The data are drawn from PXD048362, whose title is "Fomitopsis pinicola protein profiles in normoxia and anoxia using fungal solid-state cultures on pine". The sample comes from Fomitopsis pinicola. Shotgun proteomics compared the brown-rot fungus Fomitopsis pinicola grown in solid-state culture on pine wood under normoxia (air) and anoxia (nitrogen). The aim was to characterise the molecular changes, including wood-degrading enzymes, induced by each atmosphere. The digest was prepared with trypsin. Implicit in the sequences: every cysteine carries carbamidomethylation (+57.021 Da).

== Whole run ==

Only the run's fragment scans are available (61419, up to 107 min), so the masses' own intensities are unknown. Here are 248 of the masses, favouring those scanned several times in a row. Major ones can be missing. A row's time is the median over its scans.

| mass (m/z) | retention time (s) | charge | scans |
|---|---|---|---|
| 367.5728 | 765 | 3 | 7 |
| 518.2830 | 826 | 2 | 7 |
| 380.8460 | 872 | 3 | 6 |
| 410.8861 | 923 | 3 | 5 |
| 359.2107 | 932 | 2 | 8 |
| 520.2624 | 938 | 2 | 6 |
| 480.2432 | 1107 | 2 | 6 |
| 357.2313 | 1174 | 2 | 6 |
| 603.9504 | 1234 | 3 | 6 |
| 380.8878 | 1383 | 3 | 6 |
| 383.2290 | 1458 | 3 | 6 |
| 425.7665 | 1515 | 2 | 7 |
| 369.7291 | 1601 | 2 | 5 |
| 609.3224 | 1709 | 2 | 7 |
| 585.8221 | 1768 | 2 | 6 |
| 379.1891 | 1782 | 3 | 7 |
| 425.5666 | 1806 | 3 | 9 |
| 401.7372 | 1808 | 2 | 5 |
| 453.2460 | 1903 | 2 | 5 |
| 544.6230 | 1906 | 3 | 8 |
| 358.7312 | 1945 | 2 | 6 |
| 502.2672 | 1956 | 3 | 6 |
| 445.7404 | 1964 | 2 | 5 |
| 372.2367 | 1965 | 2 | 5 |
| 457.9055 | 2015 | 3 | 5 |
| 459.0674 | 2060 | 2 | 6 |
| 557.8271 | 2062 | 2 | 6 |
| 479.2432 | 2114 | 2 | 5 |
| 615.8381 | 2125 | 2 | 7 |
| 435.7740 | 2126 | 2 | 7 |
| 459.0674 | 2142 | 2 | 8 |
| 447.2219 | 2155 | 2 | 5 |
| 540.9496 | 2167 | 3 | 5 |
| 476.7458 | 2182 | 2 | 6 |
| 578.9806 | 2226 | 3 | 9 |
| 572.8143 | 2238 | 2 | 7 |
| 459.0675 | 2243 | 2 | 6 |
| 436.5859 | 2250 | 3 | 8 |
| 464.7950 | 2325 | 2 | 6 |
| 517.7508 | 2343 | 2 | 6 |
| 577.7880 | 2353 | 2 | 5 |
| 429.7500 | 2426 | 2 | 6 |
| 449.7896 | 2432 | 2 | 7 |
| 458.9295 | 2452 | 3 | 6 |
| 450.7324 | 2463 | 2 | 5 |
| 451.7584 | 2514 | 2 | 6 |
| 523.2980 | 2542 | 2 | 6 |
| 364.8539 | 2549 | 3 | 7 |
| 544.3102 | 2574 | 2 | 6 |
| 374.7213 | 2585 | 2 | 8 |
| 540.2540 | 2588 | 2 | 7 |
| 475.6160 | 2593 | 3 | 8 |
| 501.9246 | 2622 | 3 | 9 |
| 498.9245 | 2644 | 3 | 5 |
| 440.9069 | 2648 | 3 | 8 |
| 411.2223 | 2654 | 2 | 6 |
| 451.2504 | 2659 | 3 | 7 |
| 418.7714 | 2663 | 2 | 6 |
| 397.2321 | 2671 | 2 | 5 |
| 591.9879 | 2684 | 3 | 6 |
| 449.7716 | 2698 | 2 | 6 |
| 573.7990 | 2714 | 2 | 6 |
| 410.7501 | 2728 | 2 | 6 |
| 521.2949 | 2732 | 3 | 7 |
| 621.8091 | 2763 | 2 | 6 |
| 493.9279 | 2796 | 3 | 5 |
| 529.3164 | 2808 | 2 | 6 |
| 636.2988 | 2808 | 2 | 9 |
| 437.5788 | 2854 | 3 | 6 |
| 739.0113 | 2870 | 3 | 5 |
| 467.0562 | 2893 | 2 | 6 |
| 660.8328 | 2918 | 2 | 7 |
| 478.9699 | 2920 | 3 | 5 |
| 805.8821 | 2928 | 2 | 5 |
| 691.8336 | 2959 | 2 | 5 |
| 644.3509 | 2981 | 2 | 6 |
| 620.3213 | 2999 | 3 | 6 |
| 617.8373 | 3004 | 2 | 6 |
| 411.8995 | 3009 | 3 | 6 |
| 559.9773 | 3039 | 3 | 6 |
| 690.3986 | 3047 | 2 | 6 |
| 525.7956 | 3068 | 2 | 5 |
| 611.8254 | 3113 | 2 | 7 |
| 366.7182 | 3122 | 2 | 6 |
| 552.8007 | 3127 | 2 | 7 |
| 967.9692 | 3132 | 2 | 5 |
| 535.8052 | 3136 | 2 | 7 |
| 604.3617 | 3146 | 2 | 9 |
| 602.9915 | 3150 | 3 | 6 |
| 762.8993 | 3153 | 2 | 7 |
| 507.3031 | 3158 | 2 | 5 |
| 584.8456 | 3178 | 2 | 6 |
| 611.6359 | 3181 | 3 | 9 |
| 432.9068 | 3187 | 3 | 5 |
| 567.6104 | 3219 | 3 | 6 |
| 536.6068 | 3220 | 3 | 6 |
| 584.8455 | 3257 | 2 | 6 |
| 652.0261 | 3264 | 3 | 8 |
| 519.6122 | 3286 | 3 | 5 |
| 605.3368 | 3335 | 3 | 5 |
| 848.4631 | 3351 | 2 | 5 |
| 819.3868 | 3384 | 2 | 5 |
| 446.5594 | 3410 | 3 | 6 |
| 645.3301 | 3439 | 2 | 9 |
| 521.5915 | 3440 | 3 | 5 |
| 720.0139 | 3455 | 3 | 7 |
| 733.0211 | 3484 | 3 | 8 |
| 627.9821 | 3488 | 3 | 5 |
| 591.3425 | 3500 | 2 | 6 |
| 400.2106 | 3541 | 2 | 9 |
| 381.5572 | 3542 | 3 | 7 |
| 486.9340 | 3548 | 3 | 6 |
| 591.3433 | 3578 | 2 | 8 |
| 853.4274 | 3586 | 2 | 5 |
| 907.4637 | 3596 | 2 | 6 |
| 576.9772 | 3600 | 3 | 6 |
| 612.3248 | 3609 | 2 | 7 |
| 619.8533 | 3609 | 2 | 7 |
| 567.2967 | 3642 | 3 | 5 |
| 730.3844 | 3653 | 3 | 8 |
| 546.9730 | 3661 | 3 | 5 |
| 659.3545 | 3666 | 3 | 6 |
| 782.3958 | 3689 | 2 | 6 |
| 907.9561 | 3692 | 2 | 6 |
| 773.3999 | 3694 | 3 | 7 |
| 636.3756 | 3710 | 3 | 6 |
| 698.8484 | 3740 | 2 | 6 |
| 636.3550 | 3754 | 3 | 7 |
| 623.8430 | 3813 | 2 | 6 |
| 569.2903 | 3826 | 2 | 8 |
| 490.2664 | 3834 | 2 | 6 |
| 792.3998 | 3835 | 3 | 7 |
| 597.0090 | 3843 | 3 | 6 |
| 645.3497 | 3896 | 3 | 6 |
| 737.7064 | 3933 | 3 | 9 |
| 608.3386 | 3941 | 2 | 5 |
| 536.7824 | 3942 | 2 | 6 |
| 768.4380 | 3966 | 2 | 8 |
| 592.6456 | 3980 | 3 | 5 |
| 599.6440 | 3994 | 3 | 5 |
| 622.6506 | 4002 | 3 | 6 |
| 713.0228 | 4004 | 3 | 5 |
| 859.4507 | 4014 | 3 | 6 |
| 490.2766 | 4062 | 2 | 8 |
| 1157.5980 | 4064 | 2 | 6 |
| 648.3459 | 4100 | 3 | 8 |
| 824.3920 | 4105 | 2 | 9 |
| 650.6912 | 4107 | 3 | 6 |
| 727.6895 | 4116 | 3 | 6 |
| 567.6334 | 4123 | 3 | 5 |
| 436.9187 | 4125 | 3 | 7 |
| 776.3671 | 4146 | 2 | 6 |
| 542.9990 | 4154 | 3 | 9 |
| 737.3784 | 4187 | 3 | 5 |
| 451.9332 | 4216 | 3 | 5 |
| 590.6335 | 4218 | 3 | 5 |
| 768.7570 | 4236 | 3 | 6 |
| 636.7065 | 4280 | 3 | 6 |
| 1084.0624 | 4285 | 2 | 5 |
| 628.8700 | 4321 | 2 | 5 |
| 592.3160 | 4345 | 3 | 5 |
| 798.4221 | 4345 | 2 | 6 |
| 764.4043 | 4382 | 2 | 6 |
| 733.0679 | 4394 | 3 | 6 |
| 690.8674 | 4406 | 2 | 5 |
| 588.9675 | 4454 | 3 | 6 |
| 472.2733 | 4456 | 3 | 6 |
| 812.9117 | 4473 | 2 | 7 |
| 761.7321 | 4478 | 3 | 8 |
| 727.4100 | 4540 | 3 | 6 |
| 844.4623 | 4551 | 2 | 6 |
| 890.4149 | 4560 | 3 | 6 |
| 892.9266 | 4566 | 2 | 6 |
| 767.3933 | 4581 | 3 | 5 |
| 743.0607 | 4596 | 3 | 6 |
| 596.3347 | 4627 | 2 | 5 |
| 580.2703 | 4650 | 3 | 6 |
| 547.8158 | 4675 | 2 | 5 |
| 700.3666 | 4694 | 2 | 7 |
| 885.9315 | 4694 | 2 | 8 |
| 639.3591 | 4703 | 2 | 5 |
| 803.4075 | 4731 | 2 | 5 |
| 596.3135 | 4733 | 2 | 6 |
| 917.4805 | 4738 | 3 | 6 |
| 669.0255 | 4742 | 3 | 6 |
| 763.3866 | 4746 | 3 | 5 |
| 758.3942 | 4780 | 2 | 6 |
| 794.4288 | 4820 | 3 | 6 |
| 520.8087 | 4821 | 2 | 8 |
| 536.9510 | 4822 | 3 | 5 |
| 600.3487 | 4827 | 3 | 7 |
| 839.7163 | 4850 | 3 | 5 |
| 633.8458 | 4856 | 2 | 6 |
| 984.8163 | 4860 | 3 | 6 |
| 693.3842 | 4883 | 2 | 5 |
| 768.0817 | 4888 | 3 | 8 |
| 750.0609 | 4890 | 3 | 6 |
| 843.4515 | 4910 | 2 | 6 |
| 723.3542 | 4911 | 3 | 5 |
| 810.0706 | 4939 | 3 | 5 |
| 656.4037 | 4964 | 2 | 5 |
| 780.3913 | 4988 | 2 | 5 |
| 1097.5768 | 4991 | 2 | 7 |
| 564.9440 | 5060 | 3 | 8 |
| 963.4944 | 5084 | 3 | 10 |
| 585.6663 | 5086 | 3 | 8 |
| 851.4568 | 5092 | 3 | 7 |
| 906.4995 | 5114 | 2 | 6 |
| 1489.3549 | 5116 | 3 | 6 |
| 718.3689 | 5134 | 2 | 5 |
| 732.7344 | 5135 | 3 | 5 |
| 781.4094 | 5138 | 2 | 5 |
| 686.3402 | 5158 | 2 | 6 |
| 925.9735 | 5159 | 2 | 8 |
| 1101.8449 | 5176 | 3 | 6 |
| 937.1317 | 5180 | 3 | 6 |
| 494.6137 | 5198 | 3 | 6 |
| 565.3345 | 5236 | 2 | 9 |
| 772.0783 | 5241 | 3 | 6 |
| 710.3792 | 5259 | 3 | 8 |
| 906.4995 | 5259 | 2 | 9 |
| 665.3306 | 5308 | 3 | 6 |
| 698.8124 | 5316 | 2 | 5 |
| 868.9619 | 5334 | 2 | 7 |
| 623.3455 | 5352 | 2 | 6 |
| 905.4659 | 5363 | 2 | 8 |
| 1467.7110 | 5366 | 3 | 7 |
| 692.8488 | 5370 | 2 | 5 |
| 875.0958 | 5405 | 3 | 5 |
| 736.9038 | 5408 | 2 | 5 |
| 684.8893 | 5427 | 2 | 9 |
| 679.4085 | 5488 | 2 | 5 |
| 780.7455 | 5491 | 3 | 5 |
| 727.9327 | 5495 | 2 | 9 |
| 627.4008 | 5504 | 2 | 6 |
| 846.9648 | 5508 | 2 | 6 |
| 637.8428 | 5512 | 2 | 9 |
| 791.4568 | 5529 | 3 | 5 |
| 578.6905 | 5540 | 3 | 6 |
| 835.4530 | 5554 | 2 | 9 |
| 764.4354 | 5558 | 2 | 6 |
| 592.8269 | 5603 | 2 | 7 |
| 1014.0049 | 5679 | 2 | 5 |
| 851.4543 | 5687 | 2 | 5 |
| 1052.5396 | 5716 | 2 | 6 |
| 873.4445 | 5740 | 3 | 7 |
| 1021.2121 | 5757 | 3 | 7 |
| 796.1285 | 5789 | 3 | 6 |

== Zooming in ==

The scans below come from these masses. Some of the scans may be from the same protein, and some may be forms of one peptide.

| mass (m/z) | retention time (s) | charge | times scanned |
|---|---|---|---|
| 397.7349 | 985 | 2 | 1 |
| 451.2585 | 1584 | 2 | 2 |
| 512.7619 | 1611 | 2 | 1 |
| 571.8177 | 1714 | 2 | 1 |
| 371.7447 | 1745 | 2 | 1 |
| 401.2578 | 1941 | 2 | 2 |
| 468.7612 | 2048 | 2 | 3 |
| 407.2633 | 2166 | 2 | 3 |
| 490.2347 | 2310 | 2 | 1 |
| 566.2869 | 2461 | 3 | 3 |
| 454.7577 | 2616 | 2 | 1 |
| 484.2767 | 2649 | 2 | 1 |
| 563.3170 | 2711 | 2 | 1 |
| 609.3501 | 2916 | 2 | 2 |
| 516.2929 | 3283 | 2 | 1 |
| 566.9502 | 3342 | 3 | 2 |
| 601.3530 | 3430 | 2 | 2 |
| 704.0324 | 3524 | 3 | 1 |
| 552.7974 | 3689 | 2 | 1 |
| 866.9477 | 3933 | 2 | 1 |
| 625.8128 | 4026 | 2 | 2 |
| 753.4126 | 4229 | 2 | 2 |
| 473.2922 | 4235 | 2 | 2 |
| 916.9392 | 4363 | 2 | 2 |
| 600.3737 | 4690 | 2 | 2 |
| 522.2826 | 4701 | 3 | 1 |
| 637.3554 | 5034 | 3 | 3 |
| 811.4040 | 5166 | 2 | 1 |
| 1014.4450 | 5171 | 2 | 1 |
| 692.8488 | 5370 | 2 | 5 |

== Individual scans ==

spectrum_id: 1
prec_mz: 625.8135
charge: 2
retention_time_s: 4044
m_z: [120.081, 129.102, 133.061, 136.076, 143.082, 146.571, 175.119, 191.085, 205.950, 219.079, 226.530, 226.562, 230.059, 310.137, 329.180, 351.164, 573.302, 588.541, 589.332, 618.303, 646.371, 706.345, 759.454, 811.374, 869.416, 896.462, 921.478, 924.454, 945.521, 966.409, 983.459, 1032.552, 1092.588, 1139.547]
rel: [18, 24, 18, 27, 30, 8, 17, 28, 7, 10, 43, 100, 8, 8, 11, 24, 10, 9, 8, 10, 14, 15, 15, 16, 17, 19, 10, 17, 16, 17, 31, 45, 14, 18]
Plausible peptides:
1) SMSGELNPFLR [99%]
Annotated peaks:
y9: 1032.552
a2: 191.085
immonium F: 120.081
y1: 175.119
y8: 945.521
y6: 759.454
y5: 646.371
b2: 219.079

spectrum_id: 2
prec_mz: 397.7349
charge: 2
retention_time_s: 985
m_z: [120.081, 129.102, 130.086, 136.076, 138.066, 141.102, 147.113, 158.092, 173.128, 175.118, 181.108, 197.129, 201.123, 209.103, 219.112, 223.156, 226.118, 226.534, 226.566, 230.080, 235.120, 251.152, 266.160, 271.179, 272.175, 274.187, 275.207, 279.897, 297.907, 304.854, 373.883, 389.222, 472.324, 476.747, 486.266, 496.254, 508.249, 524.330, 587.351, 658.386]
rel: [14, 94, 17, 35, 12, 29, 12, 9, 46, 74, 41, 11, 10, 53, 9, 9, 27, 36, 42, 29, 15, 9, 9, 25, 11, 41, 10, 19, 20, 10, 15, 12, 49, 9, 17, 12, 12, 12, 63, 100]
Plausible peptides: no peptide assigned

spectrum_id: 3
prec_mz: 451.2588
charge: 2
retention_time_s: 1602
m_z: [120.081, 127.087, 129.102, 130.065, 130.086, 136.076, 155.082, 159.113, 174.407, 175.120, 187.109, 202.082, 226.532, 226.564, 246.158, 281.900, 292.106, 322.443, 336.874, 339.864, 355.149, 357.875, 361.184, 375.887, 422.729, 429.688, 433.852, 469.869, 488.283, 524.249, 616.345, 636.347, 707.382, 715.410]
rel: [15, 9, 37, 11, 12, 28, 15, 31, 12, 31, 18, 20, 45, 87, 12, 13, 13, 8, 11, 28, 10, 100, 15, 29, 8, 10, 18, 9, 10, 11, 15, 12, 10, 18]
Plausible peptides:
1) SVVQLEAR [99%]
Annotated peaks:
a2: 159.113
y1: 175.120
y6: 715.410
b2: 187.109
y5: 616.345
y2: 246.158
y4: 488.283

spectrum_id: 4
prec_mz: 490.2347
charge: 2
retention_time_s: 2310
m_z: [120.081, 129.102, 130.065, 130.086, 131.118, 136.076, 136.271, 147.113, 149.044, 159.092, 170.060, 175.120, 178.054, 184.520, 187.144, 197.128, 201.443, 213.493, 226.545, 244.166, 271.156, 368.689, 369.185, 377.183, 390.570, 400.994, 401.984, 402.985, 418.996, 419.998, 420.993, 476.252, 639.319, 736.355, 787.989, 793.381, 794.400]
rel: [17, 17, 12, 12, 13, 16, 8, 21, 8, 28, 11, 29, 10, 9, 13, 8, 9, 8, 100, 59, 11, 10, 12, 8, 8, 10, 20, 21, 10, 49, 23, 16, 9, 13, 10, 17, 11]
Plausible peptides:
1) WGPYVSDR [99%]
Annotated peaks:
y1: 175.120
immonium W: 159.092
y7: 793.381
immonium Y: 136.076
y4: 476.252
y6: 736.355
y6 2+: 368.689
y5: 639.319
y3: 377.183

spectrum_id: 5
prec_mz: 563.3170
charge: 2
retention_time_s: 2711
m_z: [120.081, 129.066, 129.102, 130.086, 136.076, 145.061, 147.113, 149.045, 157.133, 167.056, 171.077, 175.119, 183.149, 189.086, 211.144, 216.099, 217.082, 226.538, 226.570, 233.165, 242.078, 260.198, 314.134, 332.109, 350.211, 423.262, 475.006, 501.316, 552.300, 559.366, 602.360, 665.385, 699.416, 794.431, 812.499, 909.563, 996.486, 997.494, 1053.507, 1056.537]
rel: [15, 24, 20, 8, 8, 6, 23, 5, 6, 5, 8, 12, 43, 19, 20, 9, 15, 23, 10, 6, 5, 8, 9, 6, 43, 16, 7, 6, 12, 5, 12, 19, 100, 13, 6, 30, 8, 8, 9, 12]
Plausible peptides:
1) SEPLPTGGVLR [99%]
Annotated peaks:
y7: 699.416
internal PL-CO: 183.149
y7 2+: 350.211
internal PL: 211.144
a2: 189.086
b2: 217.082
y1: 175.119
y6: 602.360
b3: 314.134
y5: 501.316
y8: 812.499
Looks chimeric with: AGSDELEYLK (2+, m/z 562.78): b2 129.066, y1 147.113, b3 216.099, y2 260.198, y3 423.262, y4 552.300, y5 665.385, y6 794.431, y8 996.486, y9 1053.507

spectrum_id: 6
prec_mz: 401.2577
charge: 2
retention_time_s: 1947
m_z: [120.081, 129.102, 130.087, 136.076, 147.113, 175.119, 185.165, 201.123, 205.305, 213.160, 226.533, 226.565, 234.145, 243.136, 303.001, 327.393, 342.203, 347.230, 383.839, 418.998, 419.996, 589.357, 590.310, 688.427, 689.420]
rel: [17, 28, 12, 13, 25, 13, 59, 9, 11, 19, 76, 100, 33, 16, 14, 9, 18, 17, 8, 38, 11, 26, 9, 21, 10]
Plausible peptides:
1) LVELISK [98%]
Annotated peaks:
a2: 185.165
y2: 234.145
y1-H2O: 129.102
y5: 589.357
y1: 147.113
y6: 688.427
b2: 213.160
b3: 342.203
y3: 347.230
y1-NH3: 130.087

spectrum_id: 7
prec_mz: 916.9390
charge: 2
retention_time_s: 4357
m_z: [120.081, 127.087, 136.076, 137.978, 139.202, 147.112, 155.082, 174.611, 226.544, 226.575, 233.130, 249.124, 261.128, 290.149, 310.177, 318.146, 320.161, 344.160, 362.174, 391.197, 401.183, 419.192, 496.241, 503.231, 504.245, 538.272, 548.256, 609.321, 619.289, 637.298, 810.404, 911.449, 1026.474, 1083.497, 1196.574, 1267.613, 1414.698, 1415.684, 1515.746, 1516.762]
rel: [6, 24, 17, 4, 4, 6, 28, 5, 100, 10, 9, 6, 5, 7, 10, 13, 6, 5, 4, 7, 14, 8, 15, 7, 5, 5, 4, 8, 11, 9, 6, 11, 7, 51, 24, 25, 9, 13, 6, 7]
Plausible peptides:
1) GPYTFAIGDTSNLGEYK [99%]
Annotated peaks:
y10: 1083.497
b2: 155.082
y12: 1267.613
a2: 127.087
y11: 1196.574
immonium Y: 136.076
y4: 496.241
b4-H2O: 401.183
b3: 318.146
y8: 911.449
b6-H2O: 619.289
y2: 310.177
y13: 1414.698
b6: 637.298
b4: 419.192
y5: 609.321
y9: 1026.474
a3: 290.149
y14 isotope: 1516.762
a4: 391.197
y14: 1515.746
internal TF: 249.124
y1: 147.112
immonium F: 120.081
y7: 810.404
internal TFA: 320.161
internal PYT-H2O: 344.160
internal PYT: 362.174
b5-H2O: 548.256

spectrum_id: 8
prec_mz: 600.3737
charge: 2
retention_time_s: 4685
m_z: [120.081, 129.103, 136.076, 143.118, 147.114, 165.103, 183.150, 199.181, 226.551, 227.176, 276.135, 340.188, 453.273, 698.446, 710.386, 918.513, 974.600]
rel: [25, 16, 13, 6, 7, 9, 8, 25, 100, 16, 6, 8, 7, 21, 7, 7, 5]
Plausible peptides:
1) LLFQPEIIVK [85%]
2) something unlisted [15%]
Annotated peaks:
a2: 199.181
immonium F: 120.081
y6: 698.446
b2: 227.176
y1-H2O: 129.103
internal PEI: 340.188
y1: 147.114
internal PEII: 453.273
b6-H2O: 710.386

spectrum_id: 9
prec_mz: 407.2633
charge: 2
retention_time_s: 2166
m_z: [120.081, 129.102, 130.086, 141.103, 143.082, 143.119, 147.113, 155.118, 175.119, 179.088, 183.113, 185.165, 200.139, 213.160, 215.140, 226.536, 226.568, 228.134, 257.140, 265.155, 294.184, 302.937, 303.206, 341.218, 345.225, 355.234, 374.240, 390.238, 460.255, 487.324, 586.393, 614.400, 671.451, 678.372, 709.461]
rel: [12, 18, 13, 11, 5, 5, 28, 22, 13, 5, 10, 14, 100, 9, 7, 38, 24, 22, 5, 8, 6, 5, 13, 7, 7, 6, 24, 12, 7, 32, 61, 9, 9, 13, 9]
Plausible peptides:
1) NIVLAGVK [98%]
Annotated peaks:
a2: 200.139
y6: 586.393
y5: 487.324
y1: 147.113
y4: 374.240
b2: 228.134
y1-H2O: 129.102
internal IV-CO: 185.165
y1-NH3: 130.086
y3: 303.206
internal IV: 213.160
internal VLAG: 341.218

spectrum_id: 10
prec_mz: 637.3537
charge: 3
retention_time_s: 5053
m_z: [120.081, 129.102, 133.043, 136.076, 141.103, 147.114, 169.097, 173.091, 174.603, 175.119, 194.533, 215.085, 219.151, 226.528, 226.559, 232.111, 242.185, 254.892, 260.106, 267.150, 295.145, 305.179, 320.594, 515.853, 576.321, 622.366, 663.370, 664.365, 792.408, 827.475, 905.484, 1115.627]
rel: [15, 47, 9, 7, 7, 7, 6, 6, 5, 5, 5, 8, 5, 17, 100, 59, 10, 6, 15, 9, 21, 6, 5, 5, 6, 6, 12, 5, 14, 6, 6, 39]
Plausible peptides:
1) CVFFLKPLLESGTLGTK [99%]
Annotated peaks:
a2: 232.111
y1-H2O: 129.102
y11: 1115.627
immonium F: 120.081
b2: 260.106
y8: 792.408
y7: 663.370
a1: 133.043
y1: 147.114
y12 2+: 622.366
y3: 305.179
y9: 905.484

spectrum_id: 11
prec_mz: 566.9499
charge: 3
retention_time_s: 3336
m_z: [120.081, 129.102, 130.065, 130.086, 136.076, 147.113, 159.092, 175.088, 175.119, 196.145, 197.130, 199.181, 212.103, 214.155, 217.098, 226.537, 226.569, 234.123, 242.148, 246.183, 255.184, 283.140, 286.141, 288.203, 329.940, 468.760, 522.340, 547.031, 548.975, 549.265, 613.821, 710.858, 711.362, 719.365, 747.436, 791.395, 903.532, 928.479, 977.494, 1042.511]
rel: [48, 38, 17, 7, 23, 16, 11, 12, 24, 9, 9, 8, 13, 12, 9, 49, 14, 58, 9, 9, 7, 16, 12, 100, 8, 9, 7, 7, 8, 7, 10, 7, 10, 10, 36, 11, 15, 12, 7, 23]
Plausible peptides:
1) NFPNAINHTIEWSR [90%]
Annotated peaks:
a2: 234.123
immonium F: 120.081
y1: 175.119
y8: 1042.511
internal PNA: 283.140
y7: 928.479
y6: 791.395
immonium W: 159.092
y10 2+: 613.821
y12 2+: 719.365
y12-NH3 2+ isotope: 711.362
y12-NH3 2+: 710.858

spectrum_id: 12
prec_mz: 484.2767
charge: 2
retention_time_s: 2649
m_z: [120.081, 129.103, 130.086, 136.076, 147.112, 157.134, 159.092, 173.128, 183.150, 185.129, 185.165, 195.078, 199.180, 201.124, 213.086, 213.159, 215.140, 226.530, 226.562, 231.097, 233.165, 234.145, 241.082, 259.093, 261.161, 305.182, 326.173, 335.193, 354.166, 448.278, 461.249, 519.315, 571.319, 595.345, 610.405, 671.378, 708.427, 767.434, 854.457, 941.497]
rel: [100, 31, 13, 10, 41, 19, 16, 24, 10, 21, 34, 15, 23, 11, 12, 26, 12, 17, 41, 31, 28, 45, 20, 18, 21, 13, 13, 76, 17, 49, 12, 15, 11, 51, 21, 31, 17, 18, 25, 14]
Plausible peptides:
1) LSTFTLGTK [99%]
Annotated peaks:
immonium F: 120.081
y1: 147.112
y1-H2O: 129.103
y8: 854.457
a2: 173.128
y7: 767.434
y5: 519.315
y3: 305.182
y1-NH3: 130.086
b2: 201.124
Looks chimeric with: EELFITSK (2+, m/z 483.76): y2 234.145, b2 259.093, y3 335.193, y4 448.278, y5 595.345, y6 708.427

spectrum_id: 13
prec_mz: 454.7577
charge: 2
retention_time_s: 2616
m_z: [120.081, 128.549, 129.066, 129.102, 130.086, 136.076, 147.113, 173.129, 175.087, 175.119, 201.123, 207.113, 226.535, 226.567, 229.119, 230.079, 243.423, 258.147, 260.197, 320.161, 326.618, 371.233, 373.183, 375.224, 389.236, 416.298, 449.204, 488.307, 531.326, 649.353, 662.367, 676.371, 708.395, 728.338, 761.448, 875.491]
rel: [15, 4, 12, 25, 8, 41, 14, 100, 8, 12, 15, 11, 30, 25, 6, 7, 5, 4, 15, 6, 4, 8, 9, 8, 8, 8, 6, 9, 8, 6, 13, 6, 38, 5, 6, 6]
Plausible peptides:
1) SLGYVELK [99%]
Annotated peaks:
a2: 173.129
immonium Y: 136.076
y6: 708.395
y1-H2O: 129.102
b2: 201.123
y2: 260.197
y1: 147.113
y4: 488.307
y3-H2O: 371.233
y3: 389.236
y1-NH3: 130.086
internal VE: 229.119
internal GYV: 320.161
internal GYVE: 449.204
b3: 258.147

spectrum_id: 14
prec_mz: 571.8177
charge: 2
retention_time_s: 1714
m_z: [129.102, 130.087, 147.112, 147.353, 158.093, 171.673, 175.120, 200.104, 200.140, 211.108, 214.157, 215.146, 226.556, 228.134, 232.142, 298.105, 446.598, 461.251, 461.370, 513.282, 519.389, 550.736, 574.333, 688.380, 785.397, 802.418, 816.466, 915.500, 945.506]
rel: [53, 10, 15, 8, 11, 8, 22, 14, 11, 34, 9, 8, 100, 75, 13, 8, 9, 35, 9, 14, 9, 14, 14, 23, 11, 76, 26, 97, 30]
Plausible peptides:
1) VQINNITQGR [99%]
Annotated peaks:
y8: 915.500
y7: 802.418
b2: 228.134
y4: 461.251
b2-NH3: 211.108
y6: 688.380
y1: 175.120
y9-H2O 2+: 513.282
y5: 574.333
y2: 232.142
a2: 200.140
y1-NH3: 158.093
y7-NH3: 785.397

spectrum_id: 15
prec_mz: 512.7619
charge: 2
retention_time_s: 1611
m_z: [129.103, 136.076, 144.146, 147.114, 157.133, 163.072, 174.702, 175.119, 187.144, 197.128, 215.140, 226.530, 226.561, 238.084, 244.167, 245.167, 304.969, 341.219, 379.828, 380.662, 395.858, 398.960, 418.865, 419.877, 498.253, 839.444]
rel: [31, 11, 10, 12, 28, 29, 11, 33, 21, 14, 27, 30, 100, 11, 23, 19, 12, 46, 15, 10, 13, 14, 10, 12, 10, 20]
Plausible peptides: not identified

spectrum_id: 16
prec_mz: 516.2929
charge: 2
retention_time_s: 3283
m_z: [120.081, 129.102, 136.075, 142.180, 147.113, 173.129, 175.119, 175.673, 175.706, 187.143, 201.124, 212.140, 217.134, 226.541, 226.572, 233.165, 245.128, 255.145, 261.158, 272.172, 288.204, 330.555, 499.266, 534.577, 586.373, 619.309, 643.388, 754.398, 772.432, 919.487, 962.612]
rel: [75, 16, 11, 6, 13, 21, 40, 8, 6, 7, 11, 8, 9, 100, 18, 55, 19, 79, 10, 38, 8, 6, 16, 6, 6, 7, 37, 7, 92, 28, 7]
Plausible peptides: none found

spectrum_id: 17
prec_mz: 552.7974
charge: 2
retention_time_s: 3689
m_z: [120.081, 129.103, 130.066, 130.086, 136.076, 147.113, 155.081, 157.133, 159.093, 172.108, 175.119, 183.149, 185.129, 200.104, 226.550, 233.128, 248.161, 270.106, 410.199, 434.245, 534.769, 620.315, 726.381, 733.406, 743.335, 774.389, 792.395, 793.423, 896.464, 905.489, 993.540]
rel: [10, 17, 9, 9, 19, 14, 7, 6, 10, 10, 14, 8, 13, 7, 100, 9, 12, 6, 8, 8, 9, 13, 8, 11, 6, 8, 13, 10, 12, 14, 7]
Plausible peptides:
1) QALGGMLWTK [99%]
Annotated peaks:
y1-H2O: 129.103
y8: 905.489
y1: 147.113
y7: 792.395
y2: 248.161
immonium W: 159.093
a2: 172.108
y1-NH3: 130.086
b5-NH3: 410.199
y3: 434.245
y7-H2O: 774.389
b2: 200.104

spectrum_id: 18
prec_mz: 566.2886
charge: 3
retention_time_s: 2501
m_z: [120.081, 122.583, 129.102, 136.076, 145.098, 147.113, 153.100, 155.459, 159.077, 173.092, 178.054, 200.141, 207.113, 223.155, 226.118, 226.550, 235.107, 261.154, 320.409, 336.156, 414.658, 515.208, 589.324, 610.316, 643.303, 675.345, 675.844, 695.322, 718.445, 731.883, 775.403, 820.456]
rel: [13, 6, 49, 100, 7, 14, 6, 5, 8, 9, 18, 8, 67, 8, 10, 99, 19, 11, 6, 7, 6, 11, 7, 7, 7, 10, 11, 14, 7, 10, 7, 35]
Plausible peptides:
1) AYLGDNDKPIFTTNK [99%]
Annotated peaks:
immonium Y: 136.076
a2: 207.113
y1-H2O: 129.102
y7: 820.456
b2: 235.107
y1: 147.113
immonium F: 120.081
y12 2+ isotope: 675.844
y2: 261.154
y12 2+: 675.345
y13 2+: 731.883
y3-NH3 2+: 173.092
y5: 610.316
y10 2+: 589.324

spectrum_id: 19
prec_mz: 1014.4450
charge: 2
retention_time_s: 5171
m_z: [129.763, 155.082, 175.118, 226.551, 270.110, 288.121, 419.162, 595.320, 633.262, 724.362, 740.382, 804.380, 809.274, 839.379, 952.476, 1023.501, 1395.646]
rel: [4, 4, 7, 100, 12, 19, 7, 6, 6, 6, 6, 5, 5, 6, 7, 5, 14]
Plausible peptides:
1) [Acetyl]-SSAMDVDEQAIDEGLYSR [99%]
Annotated peaks:
b3: 288.121
y12: 1395.646
b3-H2O: 270.110
y8: 952.476
b4: 419.162
y1: 175.118
y5: 595.320
y7: 839.379
b6: 633.262
y6: 724.362
y9: 1023.501

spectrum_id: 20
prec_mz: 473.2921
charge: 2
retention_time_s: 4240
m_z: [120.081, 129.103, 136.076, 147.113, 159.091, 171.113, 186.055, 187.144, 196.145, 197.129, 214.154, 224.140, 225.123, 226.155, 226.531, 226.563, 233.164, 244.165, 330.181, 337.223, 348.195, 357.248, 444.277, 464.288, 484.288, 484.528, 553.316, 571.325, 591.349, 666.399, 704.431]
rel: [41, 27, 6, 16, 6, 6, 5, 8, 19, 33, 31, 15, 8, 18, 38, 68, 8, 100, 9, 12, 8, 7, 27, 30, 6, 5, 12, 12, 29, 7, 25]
Plausible peptides:
1) QLLFSLPK [99%]
Annotated peaks:
y2: 244.165
immonium F: 120.081
a2: 214.154
precursor-H2O 2+: 464.288
y5: 591.349
y1-H2O: 129.103
y4: 444.277
y6: 704.431
y2-H2O: 226.155
y1: 147.113
b2-H2O: 224.140
b3-H2O: 337.223
b5-H2O: 571.325
b2-NH3: 225.123
y3: 357.248
b4-H2O: 484.288

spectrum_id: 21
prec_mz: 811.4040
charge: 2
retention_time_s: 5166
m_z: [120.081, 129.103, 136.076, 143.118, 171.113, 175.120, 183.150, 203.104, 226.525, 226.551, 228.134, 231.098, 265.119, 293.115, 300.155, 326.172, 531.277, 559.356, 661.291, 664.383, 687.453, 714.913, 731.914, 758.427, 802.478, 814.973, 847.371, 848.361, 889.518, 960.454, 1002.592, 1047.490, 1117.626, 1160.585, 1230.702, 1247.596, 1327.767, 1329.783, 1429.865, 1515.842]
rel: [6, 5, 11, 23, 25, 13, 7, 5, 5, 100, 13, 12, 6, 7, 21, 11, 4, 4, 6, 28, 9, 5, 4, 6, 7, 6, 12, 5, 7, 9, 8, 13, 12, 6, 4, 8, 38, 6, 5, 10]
Plausible peptides:
1) LNFSLSLWNEQDR [99%]
Annotated peaks:
y1: 175.120
b2: 228.134
y8: 1047.490
y6: 847.371
y7: 960.454
y10: 1247.596
y9: 1160.585
immonium F: 120.081
y5: 661.291
Looks chimeric with: AVEYLTEISTPIDLSDKSALLR (3+, m/z 812.11): b2 171.113, b3 300.155, y5 559.356, y6 687.453, y7 802.478, y8 889.518, y9 1002.592, y10 1117.626, y11 1230.702, y12 1327.767, y14 1515.842

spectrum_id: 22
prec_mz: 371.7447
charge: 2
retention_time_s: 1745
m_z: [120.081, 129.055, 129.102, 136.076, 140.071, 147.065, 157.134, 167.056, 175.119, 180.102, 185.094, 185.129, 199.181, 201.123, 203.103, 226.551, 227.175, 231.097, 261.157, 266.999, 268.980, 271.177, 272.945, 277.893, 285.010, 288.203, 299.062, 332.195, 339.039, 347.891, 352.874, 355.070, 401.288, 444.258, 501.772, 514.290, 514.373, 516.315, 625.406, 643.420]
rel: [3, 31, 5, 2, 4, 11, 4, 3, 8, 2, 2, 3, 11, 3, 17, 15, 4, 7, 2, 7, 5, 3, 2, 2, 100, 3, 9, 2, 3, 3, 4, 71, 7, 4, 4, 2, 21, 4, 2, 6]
Plausible peptides: unknown

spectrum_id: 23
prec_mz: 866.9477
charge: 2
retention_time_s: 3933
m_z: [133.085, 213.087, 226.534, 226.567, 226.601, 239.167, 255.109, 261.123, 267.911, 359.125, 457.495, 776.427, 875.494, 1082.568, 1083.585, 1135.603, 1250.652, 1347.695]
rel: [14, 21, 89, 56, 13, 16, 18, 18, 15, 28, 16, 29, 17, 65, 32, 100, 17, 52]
Plausible peptides:
1) IGGGTPDPYVSLSLSNR [90%]
Annotated peaks:
y10: 1135.603
y12: 1347.695
y7: 776.427
y8: 875.494
y11: 1250.652

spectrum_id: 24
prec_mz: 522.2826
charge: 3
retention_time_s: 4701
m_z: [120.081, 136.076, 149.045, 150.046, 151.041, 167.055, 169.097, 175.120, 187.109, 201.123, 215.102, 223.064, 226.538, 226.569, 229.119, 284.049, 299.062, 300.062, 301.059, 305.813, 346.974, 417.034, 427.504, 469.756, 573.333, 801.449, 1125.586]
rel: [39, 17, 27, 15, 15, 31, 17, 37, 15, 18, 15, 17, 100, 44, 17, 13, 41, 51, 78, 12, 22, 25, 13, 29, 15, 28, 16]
Plausible peptides:
1) VDLLDAHDLLAVDR [90%]
Annotated peaks:
y1: 175.120
y8 2+: 469.756
y7: 801.449
b2: 215.102
y5: 573.333
a2: 187.109

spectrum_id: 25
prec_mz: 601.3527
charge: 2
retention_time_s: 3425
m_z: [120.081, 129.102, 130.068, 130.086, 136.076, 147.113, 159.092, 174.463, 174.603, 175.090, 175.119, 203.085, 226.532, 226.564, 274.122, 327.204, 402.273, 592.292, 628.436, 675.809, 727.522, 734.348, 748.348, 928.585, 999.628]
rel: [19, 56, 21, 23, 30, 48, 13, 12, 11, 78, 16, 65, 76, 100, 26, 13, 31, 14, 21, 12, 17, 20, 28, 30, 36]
Plausible peptides:
1) MAASNVLIVGVK [99%]
Annotated peaks:
a2: 175.090
b2: 203.085
y1-H2O: 129.102
y1: 147.113
y10: 999.628
y4: 402.273
y9: 928.585
b3: 274.122
y1-NH3: 130.086
y6: 628.436
y7: 727.522
internal NVL: 327.204

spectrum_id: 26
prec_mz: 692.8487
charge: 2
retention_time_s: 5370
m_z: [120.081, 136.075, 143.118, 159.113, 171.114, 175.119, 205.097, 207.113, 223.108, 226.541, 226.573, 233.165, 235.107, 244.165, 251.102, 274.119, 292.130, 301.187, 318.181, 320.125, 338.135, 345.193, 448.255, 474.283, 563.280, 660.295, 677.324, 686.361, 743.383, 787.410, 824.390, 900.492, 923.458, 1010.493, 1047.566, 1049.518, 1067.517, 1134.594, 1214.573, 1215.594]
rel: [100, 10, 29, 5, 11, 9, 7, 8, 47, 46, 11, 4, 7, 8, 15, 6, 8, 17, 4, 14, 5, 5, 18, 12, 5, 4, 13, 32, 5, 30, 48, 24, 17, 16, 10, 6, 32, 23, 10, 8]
Plausible peptides:
1) GLFGSVFNDFGPK [99%]
Annotated peaks:
immonium F: 120.081
y7: 824.390
y10: 1067.517
a2: 143.118
y4: 448.255
y3: 301.187
y8: 923.458
y9: 1010.493
internal DFG: 320.125
y6: 677.324
b2: 171.114
y11: 1214.573
internal FGS: 292.130
y2: 244.165
internal FG: 205.097
internal FGS-H2O: 274.119
y10-H2O: 1049.518
y5: 563.280
b3: 318.181
y6-NH3: 660.295
Looks chimeric with: SYSFLTPDLWR (2+, m/z 692.85): y1 175.119, b2 251.102, b3 338.135, y3 474.283, y5 686.361, y6 787.410, y7 900.492, y8 1047.566, y9 1134.594

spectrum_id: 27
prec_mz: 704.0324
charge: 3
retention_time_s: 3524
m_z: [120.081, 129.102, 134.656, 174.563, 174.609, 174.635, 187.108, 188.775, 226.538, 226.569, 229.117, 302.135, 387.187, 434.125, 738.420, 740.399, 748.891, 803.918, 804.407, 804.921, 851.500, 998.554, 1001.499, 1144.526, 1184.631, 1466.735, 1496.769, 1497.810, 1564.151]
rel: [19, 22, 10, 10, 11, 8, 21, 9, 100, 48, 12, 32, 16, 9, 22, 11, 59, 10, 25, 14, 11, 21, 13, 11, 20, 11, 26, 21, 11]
Plausible peptides:
1) VSDLAQPSQGEFLFASTGKK [90%]
Annotated peaks:
y14 2+: 748.891
b3: 302.135
y14: 1496.769
y15-NH3 2+: 804.407
y7: 738.420
y1-H2O: 129.102
b2: 187.108
y11: 1184.631
immonium F: 120.081
internal SDLA: 387.187
internal DL: 229.117
y8: 851.500
y15-H2O 2+: 803.918

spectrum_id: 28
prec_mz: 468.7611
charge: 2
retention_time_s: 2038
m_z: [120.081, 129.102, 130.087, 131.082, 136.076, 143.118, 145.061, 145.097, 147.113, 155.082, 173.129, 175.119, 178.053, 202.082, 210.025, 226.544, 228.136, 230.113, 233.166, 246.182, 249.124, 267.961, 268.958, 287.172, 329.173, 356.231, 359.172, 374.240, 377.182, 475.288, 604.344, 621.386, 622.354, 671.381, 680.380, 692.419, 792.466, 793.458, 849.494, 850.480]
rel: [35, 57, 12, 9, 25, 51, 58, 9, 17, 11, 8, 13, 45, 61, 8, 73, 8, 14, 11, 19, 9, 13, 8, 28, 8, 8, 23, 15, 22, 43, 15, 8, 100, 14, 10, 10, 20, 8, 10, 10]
Plausible peptides:
1) SGGIFTQVK [99%]
Annotated peaks:
y5: 622.354
b3: 202.082
b2: 145.061
y1-H2O: 129.102
y4: 475.288
immonium F: 120.081
internal FTQ-H2O: 359.172
internal FTQ: 377.182
y7: 792.466
y2: 246.182
y1: 147.113
y5-H2O: 604.344
y3: 374.240
internal TQ: 230.113
y1-NH3: 130.087
internal FT: 249.124
y3-H2O: 356.231
internal QV: 228.136

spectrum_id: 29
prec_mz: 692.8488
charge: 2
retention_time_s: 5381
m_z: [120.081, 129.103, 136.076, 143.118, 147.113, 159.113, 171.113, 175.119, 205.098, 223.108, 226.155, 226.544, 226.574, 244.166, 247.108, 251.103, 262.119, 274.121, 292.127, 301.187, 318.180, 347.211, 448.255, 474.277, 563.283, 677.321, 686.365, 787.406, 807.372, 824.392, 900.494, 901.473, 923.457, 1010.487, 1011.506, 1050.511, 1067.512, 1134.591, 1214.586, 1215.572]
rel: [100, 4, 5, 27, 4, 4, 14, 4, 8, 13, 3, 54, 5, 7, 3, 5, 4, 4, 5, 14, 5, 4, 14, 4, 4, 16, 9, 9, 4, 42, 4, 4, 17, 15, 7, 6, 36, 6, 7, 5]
Same precursor as scan 26 and at about the same time. The peaks in common include that scan's y4, y5, y6, y7, y8, y9, y10 and y11.
Plausible peptides:
1) GLFGSVFNDFGPK [99%]
Annotated peaks:
immonium F: 120.081
y7: 824.392
y10: 1067.512
a2: 143.118
y8: 923.457
y6: 677.321
y9: 1010.487
y4: 448.255
b2: 171.113
y3: 301.187
internal FG: 205.098
y11: 1214.586
y2: 244.166
internal FGS: 292.127
b3: 318.180
y1: 147.113
y1-H2O: 129.103
y5: 563.283
internal FN: 262.119
y7-NH3: 807.372
y2-H2O: 226.155
Looks chimeric with: SYSFLTPDLWR (2+, m/z 692.85): y1 175.119, b2 251.103, y5 686.365, y6 787.406, y7 900.494, y9 1134.591

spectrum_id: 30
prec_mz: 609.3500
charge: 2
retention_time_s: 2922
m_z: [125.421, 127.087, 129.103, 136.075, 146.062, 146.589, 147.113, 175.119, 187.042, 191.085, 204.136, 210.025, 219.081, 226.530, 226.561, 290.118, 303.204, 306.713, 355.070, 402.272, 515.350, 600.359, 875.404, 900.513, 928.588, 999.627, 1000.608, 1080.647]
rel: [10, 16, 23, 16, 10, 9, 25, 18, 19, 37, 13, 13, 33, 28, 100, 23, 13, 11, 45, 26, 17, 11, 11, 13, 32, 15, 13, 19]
Relative to scan 25, this peptide measures about 15.99 Da heavier. Recurring here: scan 25's y1, y4, y9 and y10. Shifted by that mass: scan 25's b2 to 219.081, b3 to 290.118.
Plausible peptides:
1) M[Oxidation]AASNVLIVGVK [99%]
Annotated peaks:
a2: 191.085
b2: 219.081
y9: 928.588
y4: 402.272
y1: 147.113
b3: 290.118
y1-H2O: 129.103
y10: 999.627
y3: 303.204

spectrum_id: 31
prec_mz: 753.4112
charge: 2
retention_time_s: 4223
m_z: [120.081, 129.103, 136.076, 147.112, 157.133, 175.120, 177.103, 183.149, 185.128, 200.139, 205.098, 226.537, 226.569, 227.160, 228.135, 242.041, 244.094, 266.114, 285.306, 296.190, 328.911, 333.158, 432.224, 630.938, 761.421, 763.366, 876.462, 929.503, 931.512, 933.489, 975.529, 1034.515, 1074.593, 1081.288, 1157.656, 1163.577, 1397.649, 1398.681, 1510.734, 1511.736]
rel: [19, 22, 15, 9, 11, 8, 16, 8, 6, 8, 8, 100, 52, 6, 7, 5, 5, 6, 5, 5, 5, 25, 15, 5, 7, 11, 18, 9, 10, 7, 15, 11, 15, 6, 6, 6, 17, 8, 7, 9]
Plausible peptides:
1) GFQVVVLCGASLQK [99%]
Annotated peaks:
b3: 333.158
y1-H2O: 129.103
immonium F: 120.081
y8: 876.462
a2: 177.103
y10: 1074.593
y9: 975.529
b4: 432.224
y7: 763.366
y1: 147.112
b2: 205.098

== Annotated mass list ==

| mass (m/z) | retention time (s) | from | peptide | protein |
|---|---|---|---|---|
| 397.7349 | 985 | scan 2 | unlabelled | - |
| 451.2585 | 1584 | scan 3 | SVVQLEAR | Tricalbin (S8G238) |
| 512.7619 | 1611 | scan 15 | unlabelled | - |
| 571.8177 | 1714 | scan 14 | VQINNITQGR | Tricalbin (S8G238) |
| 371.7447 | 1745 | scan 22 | unlabelled | - |
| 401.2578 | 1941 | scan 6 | LVELISK | Ubiquitin-activating enzyme E1 1 (S8EFE0) |
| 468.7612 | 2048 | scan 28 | SGGIFTQVK | Ubiquitin-activating enzyme E1 1 (S8EFE0) |
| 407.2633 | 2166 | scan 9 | NIVLAGVK | Ubiquitin-activating enzyme E1 1 (S8EFE0) |
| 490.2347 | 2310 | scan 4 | WGPYVSDR | Uncharacterized protein (S8E459) |
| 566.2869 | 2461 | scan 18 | AYLGDNDKPIFTTNK | Tricalbin (S8G238) |
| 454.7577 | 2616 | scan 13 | SLGYVELK | Tricalbin (S8G238) |
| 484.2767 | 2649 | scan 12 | LSTFTLGTK | Tricalbin (S8G238) |
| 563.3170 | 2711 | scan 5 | SEPLPTGGVLR | Uncharacterized protein (S8E459) |
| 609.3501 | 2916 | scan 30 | M[Oxidation]AASNVLIVGVK | Ubiquitin-activating enzyme E1 1 (S8EFE0) |
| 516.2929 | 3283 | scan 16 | unlabelled | - |
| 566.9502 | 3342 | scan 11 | NFPNAINHTIEWSR | Ubiquitin-activating enzyme E1 1 (S8EFE0) |
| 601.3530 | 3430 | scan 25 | MAASNVLIVGVK | Ubiquitin-activating enzyme E1 1 (S8EFE0) |
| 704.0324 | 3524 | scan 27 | VSDLAQPSQGEFLFASTGKK | Tricalbin (S8G238) |
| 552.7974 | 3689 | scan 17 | QALGGMLWTK | Uncharacterized protein (S8E459) |
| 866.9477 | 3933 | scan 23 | IGGGTPDPYVSLSLSNR | Tricalbin (S8G238) |
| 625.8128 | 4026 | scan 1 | SMSGELNPFLR | Tricalbin (S8G238) |
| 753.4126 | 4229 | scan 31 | GFQVVVLCGASLQK | Ubiquitin-activating enzyme E1 1 (S8EFE0) |
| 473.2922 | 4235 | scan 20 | QLLFSLPK | Ubiquitin-activating enzyme E1 1 (S8EFE0) |
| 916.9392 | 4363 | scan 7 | GPYTFAIGDTSNLGEYK | Ubiquitin-activating enzyme E1 1 (S8EFE0) |
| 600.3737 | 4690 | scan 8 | LLFQPEIIVK | Tricalbin (S8G238) |
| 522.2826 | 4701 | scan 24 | VDLLDAHDLLAVDR | Tricalbin (S8G238) |
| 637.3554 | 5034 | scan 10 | CVFFLKPLLESGTLGTK | Ubiquitin-activating enzyme E1 1 (S8EFE0) |
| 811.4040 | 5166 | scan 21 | LNFSLSLWNEQDR | Uncharacterized protein (S8E459) |
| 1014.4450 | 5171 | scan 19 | [Acetyl]-SSAMDVDEQAIDEGLYSR | Ubiquitin-activating enzyme E1 1 (S8EFE0) |
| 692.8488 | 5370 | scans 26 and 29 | GLFGSVFNDFGPK | Ubiquitin-activating enzyme E1 1 (S8EFE0) |

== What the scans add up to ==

- Scans 1, 3, 8, 12, 13, 14, 18, 23, 24 and 27: 10 peptides of Tricalbin (FOMPIDRAFT_1157566, S8G238, Fomitopsis schrenkii). These scans cover residues 276-284, 464-480, 608-633, 761-770, 812-839, 1083-1090, 1112-1125 and 1225-1234 of its 1496 residues.
- Scans 4, 5, 17 and 21: 4 peptides of Uncharacterized protein (FOMPIDRAFT_97689, S8E459, Fomitopsis schrenkii). These scans cover residues 106-113, 159-171, 524-533 and 704-714 of its 1097 residues.
- Scans 6, 7, 9, 10, 11, 19, 20, 25, 26, 28, 29, 30 and 31: 11 peptides of Ubiquitin-activating enzyme E1 1 (FOMPIDRAFT_1022284, S8EFE0, Fomitopsis schrenkii). These scans cover residues 2-19, 32-43, 52-59, 124-137, 159-171, 237-262, 545-561, 593-606, 680-687 and 969-975 of its 1008 residues.